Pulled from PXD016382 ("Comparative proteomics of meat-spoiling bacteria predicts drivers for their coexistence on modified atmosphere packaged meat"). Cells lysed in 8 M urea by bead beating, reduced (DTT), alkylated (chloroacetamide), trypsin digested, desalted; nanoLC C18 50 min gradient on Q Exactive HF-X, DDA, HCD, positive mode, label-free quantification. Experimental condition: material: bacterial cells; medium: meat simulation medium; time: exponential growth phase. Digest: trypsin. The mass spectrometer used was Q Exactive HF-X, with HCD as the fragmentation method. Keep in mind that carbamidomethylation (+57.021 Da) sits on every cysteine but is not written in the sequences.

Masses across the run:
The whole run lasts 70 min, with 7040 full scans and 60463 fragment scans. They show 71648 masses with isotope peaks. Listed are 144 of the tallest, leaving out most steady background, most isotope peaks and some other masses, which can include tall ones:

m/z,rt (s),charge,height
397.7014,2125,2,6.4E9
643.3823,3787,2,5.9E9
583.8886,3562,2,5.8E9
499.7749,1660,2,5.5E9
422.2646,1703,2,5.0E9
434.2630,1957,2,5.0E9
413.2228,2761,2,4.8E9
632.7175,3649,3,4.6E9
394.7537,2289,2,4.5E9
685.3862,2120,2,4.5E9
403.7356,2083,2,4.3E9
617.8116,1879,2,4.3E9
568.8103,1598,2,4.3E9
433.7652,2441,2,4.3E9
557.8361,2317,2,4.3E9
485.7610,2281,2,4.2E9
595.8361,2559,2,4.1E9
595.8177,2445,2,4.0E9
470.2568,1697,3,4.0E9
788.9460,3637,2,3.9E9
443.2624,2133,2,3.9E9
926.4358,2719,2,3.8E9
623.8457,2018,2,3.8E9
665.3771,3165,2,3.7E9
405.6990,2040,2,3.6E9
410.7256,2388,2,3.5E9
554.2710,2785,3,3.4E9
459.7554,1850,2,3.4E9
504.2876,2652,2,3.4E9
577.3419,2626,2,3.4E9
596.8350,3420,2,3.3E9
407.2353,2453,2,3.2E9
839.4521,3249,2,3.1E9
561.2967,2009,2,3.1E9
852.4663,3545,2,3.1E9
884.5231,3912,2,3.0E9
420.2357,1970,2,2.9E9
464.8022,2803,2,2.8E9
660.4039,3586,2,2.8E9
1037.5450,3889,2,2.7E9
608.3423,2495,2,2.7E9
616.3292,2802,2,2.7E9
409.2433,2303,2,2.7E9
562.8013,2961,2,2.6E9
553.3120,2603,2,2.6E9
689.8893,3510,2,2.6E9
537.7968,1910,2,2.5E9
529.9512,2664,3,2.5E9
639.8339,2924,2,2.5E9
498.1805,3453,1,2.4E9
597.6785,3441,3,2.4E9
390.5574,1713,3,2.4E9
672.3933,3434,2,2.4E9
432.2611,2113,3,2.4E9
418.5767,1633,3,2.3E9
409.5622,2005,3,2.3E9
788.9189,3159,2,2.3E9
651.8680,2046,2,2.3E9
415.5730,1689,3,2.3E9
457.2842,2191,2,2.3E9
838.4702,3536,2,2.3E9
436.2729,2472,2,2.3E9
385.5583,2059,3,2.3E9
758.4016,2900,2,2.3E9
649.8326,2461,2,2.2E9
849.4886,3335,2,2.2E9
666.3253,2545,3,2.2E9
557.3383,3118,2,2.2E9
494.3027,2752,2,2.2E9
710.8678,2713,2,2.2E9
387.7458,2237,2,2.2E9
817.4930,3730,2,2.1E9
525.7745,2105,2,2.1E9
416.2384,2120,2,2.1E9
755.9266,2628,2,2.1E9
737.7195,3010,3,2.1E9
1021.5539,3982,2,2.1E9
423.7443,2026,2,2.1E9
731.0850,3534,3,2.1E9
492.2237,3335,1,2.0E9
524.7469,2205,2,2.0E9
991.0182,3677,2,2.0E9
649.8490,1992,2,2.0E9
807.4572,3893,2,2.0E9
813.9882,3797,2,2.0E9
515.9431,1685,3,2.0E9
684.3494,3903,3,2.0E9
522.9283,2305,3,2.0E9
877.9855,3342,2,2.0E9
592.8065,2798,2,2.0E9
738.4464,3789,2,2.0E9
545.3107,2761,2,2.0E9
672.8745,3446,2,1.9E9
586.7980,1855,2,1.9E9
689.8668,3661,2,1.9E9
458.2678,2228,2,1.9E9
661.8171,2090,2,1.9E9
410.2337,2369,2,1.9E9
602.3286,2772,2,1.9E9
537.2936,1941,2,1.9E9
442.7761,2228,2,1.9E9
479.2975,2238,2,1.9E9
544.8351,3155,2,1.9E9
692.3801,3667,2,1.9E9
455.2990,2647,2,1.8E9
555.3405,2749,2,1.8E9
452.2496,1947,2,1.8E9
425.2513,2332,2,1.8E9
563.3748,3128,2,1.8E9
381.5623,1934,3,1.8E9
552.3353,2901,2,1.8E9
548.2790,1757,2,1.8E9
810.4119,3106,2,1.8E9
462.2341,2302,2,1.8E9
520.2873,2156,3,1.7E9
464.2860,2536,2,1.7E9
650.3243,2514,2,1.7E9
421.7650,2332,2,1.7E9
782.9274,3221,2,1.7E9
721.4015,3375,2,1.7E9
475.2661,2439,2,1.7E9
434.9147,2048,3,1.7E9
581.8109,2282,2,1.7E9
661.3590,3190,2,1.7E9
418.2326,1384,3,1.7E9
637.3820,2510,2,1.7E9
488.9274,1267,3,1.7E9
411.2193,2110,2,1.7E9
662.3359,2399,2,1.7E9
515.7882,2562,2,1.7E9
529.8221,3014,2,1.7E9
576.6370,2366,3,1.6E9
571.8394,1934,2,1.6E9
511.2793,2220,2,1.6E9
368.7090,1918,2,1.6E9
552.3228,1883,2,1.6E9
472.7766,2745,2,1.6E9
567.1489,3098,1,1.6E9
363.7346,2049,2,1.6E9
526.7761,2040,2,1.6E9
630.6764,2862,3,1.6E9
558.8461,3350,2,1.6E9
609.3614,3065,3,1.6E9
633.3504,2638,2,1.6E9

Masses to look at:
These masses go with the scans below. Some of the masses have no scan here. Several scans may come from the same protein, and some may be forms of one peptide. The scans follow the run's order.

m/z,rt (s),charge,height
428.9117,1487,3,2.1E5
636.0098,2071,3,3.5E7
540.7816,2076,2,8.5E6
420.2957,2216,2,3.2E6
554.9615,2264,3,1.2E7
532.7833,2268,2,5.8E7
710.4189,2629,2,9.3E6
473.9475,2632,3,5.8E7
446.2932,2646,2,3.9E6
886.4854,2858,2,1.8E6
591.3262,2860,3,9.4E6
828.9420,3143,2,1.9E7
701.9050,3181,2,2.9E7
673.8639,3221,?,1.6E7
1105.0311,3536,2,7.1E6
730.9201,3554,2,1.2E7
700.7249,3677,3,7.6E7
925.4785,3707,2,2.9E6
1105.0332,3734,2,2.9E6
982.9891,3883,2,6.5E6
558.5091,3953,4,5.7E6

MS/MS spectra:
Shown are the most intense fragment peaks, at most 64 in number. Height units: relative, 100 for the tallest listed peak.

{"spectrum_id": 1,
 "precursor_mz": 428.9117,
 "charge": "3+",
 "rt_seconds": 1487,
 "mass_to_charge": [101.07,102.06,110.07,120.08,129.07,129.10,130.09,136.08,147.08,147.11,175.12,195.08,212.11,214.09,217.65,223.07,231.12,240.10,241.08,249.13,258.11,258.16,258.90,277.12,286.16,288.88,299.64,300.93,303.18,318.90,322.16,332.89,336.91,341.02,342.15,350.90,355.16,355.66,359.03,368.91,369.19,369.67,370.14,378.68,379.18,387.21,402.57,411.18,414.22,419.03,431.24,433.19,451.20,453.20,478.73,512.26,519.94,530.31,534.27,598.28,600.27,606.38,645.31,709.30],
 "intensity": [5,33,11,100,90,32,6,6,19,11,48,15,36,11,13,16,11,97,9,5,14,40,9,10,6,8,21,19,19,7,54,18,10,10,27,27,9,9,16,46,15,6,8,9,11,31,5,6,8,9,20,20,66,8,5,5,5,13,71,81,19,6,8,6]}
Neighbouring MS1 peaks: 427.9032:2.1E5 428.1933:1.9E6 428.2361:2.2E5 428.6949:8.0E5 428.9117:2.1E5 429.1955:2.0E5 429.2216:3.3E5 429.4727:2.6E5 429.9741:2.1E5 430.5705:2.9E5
Matches: unassigned

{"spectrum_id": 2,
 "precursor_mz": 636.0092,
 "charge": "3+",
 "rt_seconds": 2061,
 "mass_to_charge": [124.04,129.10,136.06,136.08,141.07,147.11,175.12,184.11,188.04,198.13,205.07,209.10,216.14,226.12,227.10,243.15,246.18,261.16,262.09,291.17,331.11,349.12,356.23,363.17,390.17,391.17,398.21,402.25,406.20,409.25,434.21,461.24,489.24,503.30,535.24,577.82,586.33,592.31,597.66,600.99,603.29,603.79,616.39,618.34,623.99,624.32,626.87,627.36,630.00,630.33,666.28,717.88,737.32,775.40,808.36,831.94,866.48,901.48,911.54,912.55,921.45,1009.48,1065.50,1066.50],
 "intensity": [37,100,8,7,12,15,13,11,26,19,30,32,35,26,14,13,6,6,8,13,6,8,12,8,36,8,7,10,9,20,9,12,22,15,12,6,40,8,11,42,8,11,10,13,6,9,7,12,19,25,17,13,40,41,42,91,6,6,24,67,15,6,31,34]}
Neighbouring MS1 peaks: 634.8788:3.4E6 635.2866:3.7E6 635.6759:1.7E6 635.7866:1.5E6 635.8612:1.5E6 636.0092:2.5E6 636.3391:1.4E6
Matches:
- NKIDRPGEESYIQTVR selected as M+1 (90%)
Labelled peaks: 831.94 is y14 2+, 775.40 is y13 2+, 226.12 is b2-NH3, 630.33 is prec-NH3 3+ isotope, 630.00 is prec-NH3 3+, 503.30 is y4, 243.15 is b2, 717.88 is y12 2+, 175.12 is y1, 356.23 is b3, 597.66 is y15 3+, 616.39 is y5, 136.08 is immonium Y, 866.48 is y7

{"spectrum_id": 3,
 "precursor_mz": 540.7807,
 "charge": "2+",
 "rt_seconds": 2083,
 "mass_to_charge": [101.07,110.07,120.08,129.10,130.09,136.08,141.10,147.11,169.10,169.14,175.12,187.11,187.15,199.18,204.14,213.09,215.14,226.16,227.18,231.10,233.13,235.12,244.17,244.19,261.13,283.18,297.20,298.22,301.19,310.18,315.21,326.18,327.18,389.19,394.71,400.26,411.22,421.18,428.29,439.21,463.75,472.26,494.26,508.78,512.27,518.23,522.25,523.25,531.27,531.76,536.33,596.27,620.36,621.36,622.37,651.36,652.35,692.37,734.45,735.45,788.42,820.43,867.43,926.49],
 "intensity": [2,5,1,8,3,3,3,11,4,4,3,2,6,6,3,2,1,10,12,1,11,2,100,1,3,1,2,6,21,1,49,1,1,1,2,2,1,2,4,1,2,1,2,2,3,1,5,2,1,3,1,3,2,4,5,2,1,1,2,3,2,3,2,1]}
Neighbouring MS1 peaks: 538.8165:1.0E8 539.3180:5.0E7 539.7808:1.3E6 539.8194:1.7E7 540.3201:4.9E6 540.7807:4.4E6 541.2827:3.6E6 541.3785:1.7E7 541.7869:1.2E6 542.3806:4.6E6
Matches:
- M[+15.9949]IQEYVPGK (99%)
Labelled peaks: 301.19 is y3, 233.13 is a2, 147.11 is y1, 129.10 is y1-H2O, 136.08 is immonium Y, 204.14 is y2, 130.09 is y1-NH3, 820.43 is y7, 261.13 is b2, 508.78 is prec-CH4SO 2+, 101.07 is immonium Q, 187.11 is y2-NH3, 400.26 is y4, 389.19 is b3, 518.23 is b4, 692.37 is y6, 283.18 is y3-H2O

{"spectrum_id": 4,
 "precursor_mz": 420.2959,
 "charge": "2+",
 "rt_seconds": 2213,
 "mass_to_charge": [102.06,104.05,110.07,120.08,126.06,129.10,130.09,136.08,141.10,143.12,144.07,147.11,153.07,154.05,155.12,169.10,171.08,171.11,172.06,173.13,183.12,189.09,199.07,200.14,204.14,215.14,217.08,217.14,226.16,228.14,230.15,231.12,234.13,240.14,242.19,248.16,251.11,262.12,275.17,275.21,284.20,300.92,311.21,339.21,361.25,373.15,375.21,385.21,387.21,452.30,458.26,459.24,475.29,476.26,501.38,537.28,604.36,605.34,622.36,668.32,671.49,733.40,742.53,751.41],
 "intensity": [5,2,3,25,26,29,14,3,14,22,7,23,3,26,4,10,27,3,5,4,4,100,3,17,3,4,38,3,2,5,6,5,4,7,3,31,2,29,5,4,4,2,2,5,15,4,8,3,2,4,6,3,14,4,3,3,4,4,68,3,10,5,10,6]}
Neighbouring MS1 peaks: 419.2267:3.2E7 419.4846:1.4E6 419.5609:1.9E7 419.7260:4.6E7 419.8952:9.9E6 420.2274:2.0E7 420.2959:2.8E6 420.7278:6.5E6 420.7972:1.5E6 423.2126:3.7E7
Matches:
- PAAVLLKK (90%)
Labelled peaks: 129.10 is y1-H2O, 147.11 is y1, 130.09 is y1-NH3, 141.10 is a2, 671.49 is y6, 169.10 is b2, 742.53 is y7, 240.14 is b3, 339.21 is b4, 452.30 is b5, 275.21 is y2, 501.38 is y4, 311.21 is a4

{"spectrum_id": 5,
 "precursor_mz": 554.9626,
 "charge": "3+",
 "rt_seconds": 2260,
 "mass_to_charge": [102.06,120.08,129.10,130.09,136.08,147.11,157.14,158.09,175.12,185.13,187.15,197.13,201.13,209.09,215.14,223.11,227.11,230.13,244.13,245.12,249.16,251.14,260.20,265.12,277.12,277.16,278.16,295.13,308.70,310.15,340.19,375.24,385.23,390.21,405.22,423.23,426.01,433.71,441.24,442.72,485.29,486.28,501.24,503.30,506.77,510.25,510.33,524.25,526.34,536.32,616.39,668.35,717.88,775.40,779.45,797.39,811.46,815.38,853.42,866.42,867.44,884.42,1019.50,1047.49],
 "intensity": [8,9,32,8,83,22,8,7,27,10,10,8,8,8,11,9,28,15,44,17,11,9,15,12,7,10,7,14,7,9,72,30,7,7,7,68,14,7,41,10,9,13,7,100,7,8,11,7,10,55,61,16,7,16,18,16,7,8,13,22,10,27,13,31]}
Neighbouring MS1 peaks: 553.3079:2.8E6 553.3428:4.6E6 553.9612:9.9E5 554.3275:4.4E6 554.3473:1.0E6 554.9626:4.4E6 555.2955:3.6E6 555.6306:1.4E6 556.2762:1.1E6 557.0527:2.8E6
Matches:
- IDRPGEESYIQTVR (99%)
Labelled peaks: 503.30 is y4, 136.08 is immonium Y, 616.39 is y5, 1047.49 is b9, 375.24 is y3, 884.42 is b8, 175.12 is y1, 779.45 is y6, 797.39 is b7, 668.35 is b6, 775.40 is y13 2+, 486.28 is y4-NH3, 1019.50 is a9, 442.72 is b8 2+, 485.29 is y4-H2O, 201.13 is a2, 102.06 is immonium E, 405.22 is YIQ internal, 308.70 is y5 2+, 385.23 is b3, 524.25 is b9 2+, 158.09 is y1-NH3, 433.71 is b8-H2O 2+, 717.88 is y12 2+

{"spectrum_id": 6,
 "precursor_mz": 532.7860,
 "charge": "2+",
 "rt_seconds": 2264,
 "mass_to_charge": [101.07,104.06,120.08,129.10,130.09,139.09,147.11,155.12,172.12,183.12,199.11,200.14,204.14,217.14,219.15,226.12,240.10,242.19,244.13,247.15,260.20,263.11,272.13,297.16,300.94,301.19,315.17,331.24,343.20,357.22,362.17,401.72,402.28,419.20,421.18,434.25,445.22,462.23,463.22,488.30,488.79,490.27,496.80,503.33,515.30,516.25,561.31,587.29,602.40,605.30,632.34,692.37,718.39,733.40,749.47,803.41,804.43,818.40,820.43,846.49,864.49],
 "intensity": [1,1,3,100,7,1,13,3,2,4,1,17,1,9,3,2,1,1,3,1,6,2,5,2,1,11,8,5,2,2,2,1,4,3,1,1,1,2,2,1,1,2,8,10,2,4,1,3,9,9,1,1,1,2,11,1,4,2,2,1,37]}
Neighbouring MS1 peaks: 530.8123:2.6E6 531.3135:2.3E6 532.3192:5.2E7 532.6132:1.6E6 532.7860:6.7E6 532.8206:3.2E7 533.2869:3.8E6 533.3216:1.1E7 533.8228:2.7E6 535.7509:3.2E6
Compared with scan 3, this peptide measures about 15.99 Da lighter. Shared peaks include scan 3's y1, y2, y3, y6 and y7.
Matches:
- MIQEYVPGK (90%)
Labelled peaks: 129.10 is y1-H2O, 147.11 is y1, 301.19 is y3, 217.14 is a2, 130.09 is y1-NH3, 820.43 is y7, 104.06 is immonium M, 204.14 is y2, 692.37 is y6, 401.72 is y7-H2O 2+, 803.41 is y7-NH3, 101.07 is immonium Q

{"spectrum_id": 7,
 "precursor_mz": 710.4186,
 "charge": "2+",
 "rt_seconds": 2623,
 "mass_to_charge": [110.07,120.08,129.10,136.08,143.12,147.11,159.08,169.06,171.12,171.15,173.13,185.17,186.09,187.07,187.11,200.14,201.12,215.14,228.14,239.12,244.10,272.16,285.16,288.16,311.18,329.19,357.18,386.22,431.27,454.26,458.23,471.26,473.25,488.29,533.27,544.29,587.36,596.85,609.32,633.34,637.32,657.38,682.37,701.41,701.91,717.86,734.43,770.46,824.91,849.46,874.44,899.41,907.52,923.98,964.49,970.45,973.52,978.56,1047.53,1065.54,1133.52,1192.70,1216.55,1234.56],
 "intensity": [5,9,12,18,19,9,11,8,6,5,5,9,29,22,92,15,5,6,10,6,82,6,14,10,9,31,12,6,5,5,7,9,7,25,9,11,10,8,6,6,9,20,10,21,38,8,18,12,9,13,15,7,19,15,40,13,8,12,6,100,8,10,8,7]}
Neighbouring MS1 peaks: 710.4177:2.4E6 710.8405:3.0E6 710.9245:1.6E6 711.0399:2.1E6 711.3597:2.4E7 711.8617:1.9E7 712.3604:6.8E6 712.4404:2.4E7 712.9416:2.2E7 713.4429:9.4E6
Matches:
- QVTLAHIIASPNR (99%)
Labelled peaks: 701.91 is prec-NH3 2+, 329.19 is b3, 701.41 is prec-H2O 2+, 657.38 is y6, 907.52 is y8, 200.14 is a2, 770.46 is y7, 978.56 is y9, 544.29 is y5, 1192.70 is y11, 228.14 is b2, 311.18 is b3-H2O, 596.85 is y11 2+, 473.25 is y4, 633.34 is b6-NH3, 386.22 is y3, 272.16 is IAS internal, 110.07 is immonium H, 454.26 is y8 2+

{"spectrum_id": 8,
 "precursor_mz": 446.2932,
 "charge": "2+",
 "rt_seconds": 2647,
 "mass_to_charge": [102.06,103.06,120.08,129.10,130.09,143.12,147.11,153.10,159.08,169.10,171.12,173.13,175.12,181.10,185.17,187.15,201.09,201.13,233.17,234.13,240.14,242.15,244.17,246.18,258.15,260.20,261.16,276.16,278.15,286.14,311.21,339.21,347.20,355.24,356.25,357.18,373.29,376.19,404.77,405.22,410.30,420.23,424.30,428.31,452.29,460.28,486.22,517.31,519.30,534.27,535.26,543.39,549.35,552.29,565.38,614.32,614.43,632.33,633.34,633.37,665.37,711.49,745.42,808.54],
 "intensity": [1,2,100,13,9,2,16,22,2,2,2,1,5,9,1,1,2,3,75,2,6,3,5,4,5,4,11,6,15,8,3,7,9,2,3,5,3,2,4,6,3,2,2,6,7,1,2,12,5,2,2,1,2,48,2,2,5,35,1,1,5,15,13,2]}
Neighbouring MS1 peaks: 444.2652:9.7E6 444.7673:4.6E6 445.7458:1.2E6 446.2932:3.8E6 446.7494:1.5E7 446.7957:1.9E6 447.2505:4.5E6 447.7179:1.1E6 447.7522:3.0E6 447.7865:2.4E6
Matches:
- T[-18.0106]PPAAVLLK (90%)
Labelled peaks: 153.10 is a2, 147.11 is y1, 711.49 is y7, 278.15 is b3, 129.10 is y1-H2O, 181.10 is b2, 130.09 is y1-NH3, 339.21 is PAAV internal, 452.29 is PAAVL internal, 240.14 is PAA internal, 519.30 is b6, 614.43 is y6, 404.77 is y8 2+, 260.20 is y2, 373.29 is y3, 356.25 is y7 2+, 242.15 is AAV internal, 565.38 is PAAVLL internal, 355.24 is AAVL internal, 549.35 is PPAAVL internal, 808.54 is y8, 420.23 is b5, 543.39 is y5

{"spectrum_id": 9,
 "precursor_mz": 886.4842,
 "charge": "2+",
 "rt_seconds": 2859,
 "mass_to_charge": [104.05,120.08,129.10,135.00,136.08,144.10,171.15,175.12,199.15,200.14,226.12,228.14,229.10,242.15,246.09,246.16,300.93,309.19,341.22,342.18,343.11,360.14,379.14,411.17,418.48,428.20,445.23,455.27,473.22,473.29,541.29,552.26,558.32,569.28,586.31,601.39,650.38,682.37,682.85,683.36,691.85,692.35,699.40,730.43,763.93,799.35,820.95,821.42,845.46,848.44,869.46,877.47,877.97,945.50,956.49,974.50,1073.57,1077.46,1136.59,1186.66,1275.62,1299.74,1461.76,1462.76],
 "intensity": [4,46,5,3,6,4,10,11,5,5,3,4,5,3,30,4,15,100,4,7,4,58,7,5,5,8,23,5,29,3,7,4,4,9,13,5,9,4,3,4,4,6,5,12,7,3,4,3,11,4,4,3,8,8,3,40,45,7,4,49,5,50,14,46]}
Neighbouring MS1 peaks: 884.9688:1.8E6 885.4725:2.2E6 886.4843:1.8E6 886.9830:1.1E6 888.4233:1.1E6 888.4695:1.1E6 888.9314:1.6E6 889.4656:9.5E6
Matches:
- MNNILLVEDEKNLAR (99%)
Labelled peaks: 360.14 is b3, 1299.74 is y11, 1186.66 is y10, 1073.57 is y9, 974.50 is y8, 246.09 is b2, 473.22 is b4, 445.23 is a4, 586.31 is b5, 730.43 is y6, 175.12 is y1, 845.46 is y7, 569.28 is b5-NH3, 650.38 is y11 2+, 877.97 is prec-NH3 2+, 342.18 is NNI internal, 763.93 is y13 2+, 699.40 is b6, 200.14 is NI-CO internal, 229.10 is NN internal, 601.39 is y5, 455.27 is NNIL internal, 558.32 is a5, 682.37 is b6-NH3, 246.16 is y2, 228.14 is NI internal, 343.11 is b3-NH3, 820.95 is y14 2+, 341.22 is NIL internal, 104.05 is immonium M, 956.49 is y8-H2O, 473.29 is y4, 877.47 is prec-H2O 2+

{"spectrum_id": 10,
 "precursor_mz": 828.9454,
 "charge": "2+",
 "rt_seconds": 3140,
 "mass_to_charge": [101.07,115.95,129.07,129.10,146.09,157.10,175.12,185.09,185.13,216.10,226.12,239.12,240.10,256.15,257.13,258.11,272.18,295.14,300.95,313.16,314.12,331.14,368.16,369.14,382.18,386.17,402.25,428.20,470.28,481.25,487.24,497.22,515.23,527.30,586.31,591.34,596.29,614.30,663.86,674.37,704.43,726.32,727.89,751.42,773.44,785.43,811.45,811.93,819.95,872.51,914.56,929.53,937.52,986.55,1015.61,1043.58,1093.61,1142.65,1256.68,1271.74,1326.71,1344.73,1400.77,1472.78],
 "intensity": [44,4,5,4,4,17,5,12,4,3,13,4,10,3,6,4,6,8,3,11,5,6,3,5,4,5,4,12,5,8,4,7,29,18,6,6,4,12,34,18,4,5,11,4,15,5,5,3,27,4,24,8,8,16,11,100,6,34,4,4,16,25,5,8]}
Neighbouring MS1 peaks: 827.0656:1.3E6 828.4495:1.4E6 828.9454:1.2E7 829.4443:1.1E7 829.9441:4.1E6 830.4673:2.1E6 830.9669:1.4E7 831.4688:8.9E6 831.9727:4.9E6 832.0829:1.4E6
Matches:
- QQEQQTPIIMLTAR (90%)
Labelled peaks: 101.07 is a1, 819.95 is prec-H2O 2+, 914.56 is y8, 1015.61 is y9, 240.10 is b2-NH3, 591.34 is y5, 257.13 is b2, 386.17 is b3, 1400.77 is y12, 175.12 is y1, 726.32 is b6-NH3, 369.14 is b3-NH3, 239.12 is b2-H2O, 1271.74 is y11, 704.43 is y6, 368.16 is b3-H2O

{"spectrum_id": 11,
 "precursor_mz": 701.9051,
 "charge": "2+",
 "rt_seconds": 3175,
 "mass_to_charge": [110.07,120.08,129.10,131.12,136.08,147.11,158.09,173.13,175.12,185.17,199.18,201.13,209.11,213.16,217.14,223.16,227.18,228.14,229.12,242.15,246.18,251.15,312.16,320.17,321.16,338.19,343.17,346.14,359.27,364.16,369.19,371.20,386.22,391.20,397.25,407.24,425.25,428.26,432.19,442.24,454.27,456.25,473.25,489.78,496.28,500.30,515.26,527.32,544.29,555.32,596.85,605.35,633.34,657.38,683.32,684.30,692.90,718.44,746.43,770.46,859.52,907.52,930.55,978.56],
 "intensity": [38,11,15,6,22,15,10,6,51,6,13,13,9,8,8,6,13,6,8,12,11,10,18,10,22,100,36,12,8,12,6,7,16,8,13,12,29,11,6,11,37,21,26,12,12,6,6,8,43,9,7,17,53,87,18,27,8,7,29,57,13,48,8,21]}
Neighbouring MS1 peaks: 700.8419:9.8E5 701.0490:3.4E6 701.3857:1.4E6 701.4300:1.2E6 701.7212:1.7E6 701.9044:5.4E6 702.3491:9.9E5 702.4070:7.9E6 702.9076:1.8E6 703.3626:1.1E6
Compared with scan 7, the neutral mass is about 17.03 Da lighter. Shared peaks include scan 7's y4, y5, y6, y7, y8, y8 2+, y9 and y11 2+. Shifted by that mass: that scan's b3 to 312.16.
Matches:
- [-17.0265]-QVTLAHIIASPNR (99%)
Labelled peaks: 657.38 is y6, 770.46 is y7, 633.34 is b6, 175.12 is y1, 907.52 is y8, 544.29 is y5, 110.07 is immonium H, 454.27 is y8 2+, 746.43 is b7, 425.25 is b4, 473.25 is y4, 978.56 is y9, 312.16 is b3, 605.35 is a6, 386.22 is y3, 201.13 is VT internal, 859.52 is b8, 397.25 is a4, 199.18 is II-CO internal, 227.18 is II internal, 407.24 is b4-H2O, 496.28 is b5, 489.78 is y9 2+, 158.09 is y1-NH3, 251.15 is HI internal, 209.11 is AH internal, 930.55 is b9, 692.90 is prec-H2O 2+, 596.85 is y11 2+, 718.44 is a7, 173.13 is VT-CO internal, 500.30 is b10-H2O 2+, 223.16 is HI-CO internal

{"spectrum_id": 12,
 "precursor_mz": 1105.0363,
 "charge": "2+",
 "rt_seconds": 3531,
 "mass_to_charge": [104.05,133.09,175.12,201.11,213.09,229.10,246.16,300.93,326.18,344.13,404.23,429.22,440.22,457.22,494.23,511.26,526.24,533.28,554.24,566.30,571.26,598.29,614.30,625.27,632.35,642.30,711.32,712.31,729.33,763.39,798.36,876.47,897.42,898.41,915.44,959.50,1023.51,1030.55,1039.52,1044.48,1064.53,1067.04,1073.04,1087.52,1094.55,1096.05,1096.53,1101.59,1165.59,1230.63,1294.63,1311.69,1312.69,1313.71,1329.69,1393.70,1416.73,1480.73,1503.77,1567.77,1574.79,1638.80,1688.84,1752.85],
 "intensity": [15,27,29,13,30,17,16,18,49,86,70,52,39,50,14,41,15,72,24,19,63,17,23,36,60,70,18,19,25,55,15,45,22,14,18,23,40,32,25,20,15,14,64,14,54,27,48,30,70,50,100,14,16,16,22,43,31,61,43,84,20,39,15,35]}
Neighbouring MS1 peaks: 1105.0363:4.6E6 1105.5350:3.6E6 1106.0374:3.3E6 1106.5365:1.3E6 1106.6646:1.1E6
Matches:
- MPDLNASSVEAAM[+15.9949]LMVEGTAR (99%)
Labelled peaks: 1294.63 is y12, 344.13 is b3, 1567.77 is y15, 533.28 is y5, 1165.59 is y11, 404.23 is y4, 642.30 is b6, 1073.04 is prec-CH4SO 2+, 571.26 is b5, 1480.73 is y14, 632.35 is y6, 763.39 is y7, 1094.55 is y10, 429.22 is a4, 1230.63 is y12-CH4SO, 457.22 is b4, 326.18 is PDL internal, 1096.53 is prec-NH3 2+, 876.47 is y8, 1393.70 is y13, 1503.77 is y15-CH4SO, 511.26 is PDLNA internal, 1023.51 is y9, 440.22 is PDLN internal, 1638.80 is y16, 625.27 is b6-NH3, 1752.85 is y17, 1030.55 is y10-CH4SO, 1416.73 is y14-CH4SO, 1101.59 is y11-CH4SO, 213.09 is PD internal, 175.12 is y1, 729.33 is b7, 1039.52 is y20 2+, 554.24 is b5-NH3, 614.30 is a6, 897.42 is b9-H2O, 1044.48 is b10, 712.31 is b7-NH3, 711.32 is b7-H2O, 915.44 is b9, 229.10 is b2, 598.29 is PDLNAS internal, 246.16 is y2, 104.05 is immonium M, 798.36 is b8-H2O, 898.41 is b9-NH3, 201.11 is a2

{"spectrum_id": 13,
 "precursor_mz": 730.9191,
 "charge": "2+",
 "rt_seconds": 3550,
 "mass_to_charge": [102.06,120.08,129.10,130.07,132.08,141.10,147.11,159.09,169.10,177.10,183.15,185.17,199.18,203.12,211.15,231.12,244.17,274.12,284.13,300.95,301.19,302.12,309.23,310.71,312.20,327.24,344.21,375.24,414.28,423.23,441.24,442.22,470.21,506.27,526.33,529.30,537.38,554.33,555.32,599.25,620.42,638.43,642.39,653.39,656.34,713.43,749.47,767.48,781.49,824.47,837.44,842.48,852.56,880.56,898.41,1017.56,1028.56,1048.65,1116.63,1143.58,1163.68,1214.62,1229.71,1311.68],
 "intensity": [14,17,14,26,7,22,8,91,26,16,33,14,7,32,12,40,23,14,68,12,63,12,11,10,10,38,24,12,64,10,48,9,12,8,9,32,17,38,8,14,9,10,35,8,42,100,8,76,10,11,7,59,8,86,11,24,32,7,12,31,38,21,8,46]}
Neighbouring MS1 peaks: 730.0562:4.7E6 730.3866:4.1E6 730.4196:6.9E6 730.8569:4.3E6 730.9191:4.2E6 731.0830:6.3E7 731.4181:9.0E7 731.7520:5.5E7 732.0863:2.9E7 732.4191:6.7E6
Matches:
- MVLVGEEVIELTK selected as M+1 (70%)
Labelled peaks: 203.12 is a2, 1017.56 is y9, 1116.63 is y10, 147.11 is y1, 1229.71 is y11

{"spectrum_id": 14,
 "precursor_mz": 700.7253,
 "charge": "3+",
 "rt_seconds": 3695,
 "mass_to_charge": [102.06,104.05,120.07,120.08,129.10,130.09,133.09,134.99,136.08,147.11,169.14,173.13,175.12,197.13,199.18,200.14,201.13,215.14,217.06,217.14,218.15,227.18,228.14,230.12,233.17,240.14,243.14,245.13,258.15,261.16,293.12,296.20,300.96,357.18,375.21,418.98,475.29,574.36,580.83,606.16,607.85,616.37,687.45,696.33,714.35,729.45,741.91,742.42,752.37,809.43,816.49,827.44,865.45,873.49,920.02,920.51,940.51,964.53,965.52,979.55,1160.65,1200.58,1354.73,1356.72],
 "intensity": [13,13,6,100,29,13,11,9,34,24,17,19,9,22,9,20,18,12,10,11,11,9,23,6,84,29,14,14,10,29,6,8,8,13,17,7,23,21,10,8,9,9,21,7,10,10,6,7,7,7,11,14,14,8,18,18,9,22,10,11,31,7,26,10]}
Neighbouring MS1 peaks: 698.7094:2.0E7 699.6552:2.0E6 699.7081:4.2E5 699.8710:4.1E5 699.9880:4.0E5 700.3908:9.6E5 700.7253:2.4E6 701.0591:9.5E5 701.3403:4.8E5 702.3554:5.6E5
Matches:
- TQDQAGLIIPVVISVFEDR (90%)
Labelled peaks: 120.08 is immonium F, 1160.65 is y10, 964.53 is y8, 865.45 is y7, 827.44 is b8, 102.06 is immonium E, 580.83 is y10 2+, 714.35 is b7, 940.51 is b9, 175.12 is y1, 296.20 is PVV internal, 809.43 is b8-H2O, 696.33 is b7-H2O, 752.37 is y6, 230.12 is b2
Likely interfering peptide: FLNIEKPFMYELVGTVAK, 3+, precursor 700.38. Ions: 147.11 is y1, 218.15 is y2, 261.16 is b2, 375.21 is b3, 475.29 is y5, 574.36 is y6, 687.45 is y7, 816.49 is y8, 1354.73 is y12

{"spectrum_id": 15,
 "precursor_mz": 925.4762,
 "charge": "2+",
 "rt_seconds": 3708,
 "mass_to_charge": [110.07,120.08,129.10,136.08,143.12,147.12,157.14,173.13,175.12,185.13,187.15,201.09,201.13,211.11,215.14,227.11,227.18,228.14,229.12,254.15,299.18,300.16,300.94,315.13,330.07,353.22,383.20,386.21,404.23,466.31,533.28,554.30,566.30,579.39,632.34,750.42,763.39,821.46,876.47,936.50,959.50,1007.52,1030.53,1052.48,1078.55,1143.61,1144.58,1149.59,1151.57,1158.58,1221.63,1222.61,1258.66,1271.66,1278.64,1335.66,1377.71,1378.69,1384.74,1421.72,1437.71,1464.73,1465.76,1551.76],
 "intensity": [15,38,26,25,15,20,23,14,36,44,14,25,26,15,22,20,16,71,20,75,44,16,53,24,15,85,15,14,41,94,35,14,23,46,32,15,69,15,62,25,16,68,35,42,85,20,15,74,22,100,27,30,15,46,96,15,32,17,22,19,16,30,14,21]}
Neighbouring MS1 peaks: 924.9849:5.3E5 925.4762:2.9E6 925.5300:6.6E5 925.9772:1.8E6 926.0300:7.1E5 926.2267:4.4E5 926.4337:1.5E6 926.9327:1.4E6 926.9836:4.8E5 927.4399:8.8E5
Relative to scan 12, this peptide measures about 359.12 Da lighter. Shared peaks include scan 12's y1, y4, y5, y6, y7 and y8.
Matches:
- LNASSVEAAMLMVEGTAR (99%)
Labelled peaks: 1278.64 is y12, 1078.55 is y10, 1149.59 is y11, 228.14 is b2, 763.39 is y7, 1007.52 is y9, 876.47 is y8, 299.18 is b3, 404.23 is y4, 175.12 is y1, 533.28 is y5, 1377.71 is y13, 632.34 is y6, 1464.73 is y14, 300.16 is VEA internal, 211.11 is b2-NH3, 554.30 is b6-H2O, 386.21 is b4

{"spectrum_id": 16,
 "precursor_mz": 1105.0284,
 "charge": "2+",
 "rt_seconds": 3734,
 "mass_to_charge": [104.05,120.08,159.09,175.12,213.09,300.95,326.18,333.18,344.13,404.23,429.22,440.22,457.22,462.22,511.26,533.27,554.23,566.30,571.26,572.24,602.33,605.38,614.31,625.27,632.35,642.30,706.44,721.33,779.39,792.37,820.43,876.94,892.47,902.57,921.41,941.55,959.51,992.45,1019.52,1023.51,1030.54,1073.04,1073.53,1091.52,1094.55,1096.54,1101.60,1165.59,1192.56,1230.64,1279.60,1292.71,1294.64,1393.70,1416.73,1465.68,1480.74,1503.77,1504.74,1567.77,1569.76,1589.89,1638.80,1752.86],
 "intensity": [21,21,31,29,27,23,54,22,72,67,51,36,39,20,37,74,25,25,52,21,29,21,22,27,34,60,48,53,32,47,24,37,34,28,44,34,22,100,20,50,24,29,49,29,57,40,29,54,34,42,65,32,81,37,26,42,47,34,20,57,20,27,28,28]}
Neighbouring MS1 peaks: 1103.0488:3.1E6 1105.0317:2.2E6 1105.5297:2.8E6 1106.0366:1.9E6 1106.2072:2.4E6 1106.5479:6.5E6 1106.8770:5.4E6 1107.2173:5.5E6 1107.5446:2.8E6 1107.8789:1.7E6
The same precursor as scan 12, but 3 min later. A modification may sit on another residue here, which would move the fragments between the two sites. Recurring here: scan 12's y10, y11, y12, y13, y14, y15, y16 and y17.
Matches:
- MPDLNASSVEAAMLM[+15.9949]VEGTAR (90%)
Labelled peaks: 1294.64 is y12, 533.27 is y5, 344.13 is b3, 404.23 is y4, 642.30 is b6, 1567.77 is y15, 1094.55 is y10, 1165.59 is y11, 326.18 is PDL internal, 571.26 is b5, 429.22 is a4, 1023.51 is y9, 1480.74 is y14, 1230.64 is y12-CH4SO, 1096.54 is prec-NH3 2+, 457.22 is b4, 511.26 is PDLNA internal, 876.94 is y17 2+, 1393.70 is y13, 440.22 is PDLN internal, 632.35 is y6, 892.47 is y8, 1503.77 is y15-CH4SO, 779.39 is y7, 1073.04 is prec-CH4SO 2+, 1101.60 is y11-CH4SO, 175.12 is y1, 1638.80 is y16, 1752.86 is y17, 213.09 is PD internal, 625.27 is b6-NH3, 1416.73 is y14-CH4SO, 554.23 is b5-NH3, 959.51 is y9-CH4SO, 614.31 is a6, 104.05 is immonium M

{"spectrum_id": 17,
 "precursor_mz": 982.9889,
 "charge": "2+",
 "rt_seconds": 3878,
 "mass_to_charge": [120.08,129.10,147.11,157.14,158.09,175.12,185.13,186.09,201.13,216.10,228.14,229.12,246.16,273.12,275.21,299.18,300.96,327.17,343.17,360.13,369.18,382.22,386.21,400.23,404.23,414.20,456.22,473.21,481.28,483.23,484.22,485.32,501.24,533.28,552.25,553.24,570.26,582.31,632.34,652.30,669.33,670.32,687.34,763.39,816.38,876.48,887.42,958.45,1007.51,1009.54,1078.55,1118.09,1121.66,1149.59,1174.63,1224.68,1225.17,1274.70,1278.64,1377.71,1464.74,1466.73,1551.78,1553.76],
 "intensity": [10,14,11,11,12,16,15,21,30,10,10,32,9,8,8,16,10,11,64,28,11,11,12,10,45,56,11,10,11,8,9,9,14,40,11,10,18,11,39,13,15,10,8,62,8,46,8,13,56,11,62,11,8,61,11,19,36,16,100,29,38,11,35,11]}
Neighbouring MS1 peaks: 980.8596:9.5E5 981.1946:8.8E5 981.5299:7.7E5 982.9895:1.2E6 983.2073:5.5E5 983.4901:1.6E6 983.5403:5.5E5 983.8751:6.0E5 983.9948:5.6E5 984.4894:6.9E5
Relative to scan 15, this peptide measures about 115.03 Da heavier. The peaks in common include scan 15's y7, y8, y9, y10, y11, y12, y13 and y14. Shifted by that mass: that scan's b2 to 343.17 (b3 here), b3 to 414.20 (b4 here), b4 to 501.24 (b5 here).
Matches:
- DLNASSVEAAMLMVEGTAR (99%)
Labelled peaks: 1278.64 is y12, 343.17 is b3, 1078.55 is y10, 763.39 is y7, 1149.59 is y11, 1007.51 is y9, 414.20 is b4, 876.48 is y8, 404.23 is y4, 533.28 is y5, 632.34 is y6, 1464.74 is y14, 1551.78 is y15, 229.12 is b2, 201.13 is a2, 1377.71 is y13, 186.09 is NA internal, 570.26 is b6-H2O, 299.18 is LNA internal, 175.12 is y1, 669.33 is b7-H2O, 501.24 is b5, 386.21 is a4, 158.09 is y1-NH3, 228.14 is LN internal, 670.32 is b7-NH3, 484.22 is b5-NH3, 246.16 is y2, 816.38 is b8, 687.34 is b7, 273.12 is NAS internal, 887.42 is b9, 483.23 is b5-H2O

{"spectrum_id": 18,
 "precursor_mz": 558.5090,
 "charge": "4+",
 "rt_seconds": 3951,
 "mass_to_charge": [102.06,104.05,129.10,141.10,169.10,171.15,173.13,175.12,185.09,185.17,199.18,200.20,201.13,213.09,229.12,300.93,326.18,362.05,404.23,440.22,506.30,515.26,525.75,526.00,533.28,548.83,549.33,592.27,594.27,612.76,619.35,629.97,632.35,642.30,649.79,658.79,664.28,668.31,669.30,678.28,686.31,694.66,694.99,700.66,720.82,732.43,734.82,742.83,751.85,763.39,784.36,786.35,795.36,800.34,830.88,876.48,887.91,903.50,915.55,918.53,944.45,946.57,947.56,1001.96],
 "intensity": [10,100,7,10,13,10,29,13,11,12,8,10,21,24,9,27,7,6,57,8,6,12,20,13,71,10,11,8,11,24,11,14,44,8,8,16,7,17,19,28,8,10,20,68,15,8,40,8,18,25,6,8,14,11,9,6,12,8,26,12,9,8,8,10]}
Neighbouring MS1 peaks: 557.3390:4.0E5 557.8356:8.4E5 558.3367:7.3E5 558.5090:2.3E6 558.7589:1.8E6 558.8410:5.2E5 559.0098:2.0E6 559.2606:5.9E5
Compared with scan 12, the neutral mass is about 21.95 Da heavier. Recurring here: scan 12's b6, y1, y4, y5, y6, y7 and y8.
Matches:
- MPDLNASSVEAAMLMVEGTAR plus a calcium ion in place of two protons (+37.947 Da), site not determined (90%)
Labelled peaks: 104.05 is immonium M, 533.28 is y5, 404.23 is y4, 632.35 is y6, 763.39 is y7, 213.09 is PD internal, 201.13 is DL-CO internal, 525.75 is y20 4+, 751.85 is y14 2+, 658.79 is y12 2+, 795.36 is y15 2+, 526.00 is y20 4+ isotope, 175.12 is y1, 887.91 is y17 2+, 515.26 is y5-H2O, 185.09 is PD-CO internal, 1001.96 is y19 2+, 102.06 is immonium E, 830.88 is y16 2+, 229.12 is DL internal, 944.45 is y18 2+, 642.30 is b6, 649.79 is y12-H2O 2+, 742.83 is y14-H2O 2+, 786.35 is y15-H2O 2+, 440.22 is PDLN internal, 326.18 is PDL internal, 876.48 is y8

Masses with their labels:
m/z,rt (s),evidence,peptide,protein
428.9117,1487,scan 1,unlabelled,-
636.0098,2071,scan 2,NKIDRPGEESYIQTVR selected as M+1,ykoG
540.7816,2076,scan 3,M[+15.9949]IQEYVPGK,eutS
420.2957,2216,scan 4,PAAVLLKK,rplK
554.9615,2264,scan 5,IDRPGEESYIQTVR,ykoG
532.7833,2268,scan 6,MIQEYVPGK,eutS
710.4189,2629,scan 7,QVTLAHIIASPNR,eutS
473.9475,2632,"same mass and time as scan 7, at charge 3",QVTLAHIIASPNR,eutS
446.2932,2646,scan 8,T[-18.0106]PPAAVLLK,rplK
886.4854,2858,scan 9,MNNILLVEDEKNLAR,ykoG
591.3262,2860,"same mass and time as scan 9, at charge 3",MNNILLVEDEKNLAR,ykoG
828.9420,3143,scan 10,QQEQQTPIIMLTAR,ykoG
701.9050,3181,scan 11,[-17.0265]-QVTLAHIIASPNR,eutS
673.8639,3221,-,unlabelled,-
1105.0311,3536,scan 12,MPDLNASSVEAAM[+15.9949]LMVEGTAR,rplK
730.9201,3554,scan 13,MVLVGEEVIELTK selected as M+1 (uncertain),"ykoG, if the peptide is right"
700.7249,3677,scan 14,TQDQAGLIIPVVISVFEDR,rplK
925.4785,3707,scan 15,LNASSVEAAMLMVEGTAR,rplK
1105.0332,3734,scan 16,MPDLNASSVEAAMLM[+15.9949]VEGTAR,rplK
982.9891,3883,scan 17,DLNASSVEAAMLMVEGTAR,rplK
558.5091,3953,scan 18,"MPDLNASSVEAAMLMVEGTAR plus a calcium ion in place of two protons (+37.947 Da), site not determined",rplK

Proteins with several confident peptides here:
- Scans 2, 5, 9 and 10: 4 peptides of DNA-binding response regulator (ykoG, A0A1D2KQA7). These scans cover residues 1-15, 69-82 and 204-219 of its 227 residues. Scan 13 may belong here too.
- Scans 3, 6, 7 and 11: 2 peptides of BMC domain-containing protein (eutS, A0A1D2KX41). These scans cover residues 9-30 of its 116 residues.
- Scans 4, 8, 12, 14, 15, 16, 17 and 18: 6 peptides of Large ribosomal subunit protein uL11 (rplK, A0A1D2L494). These scans cover residues 46-64, 72-81 and 113-133 of its 141 residues.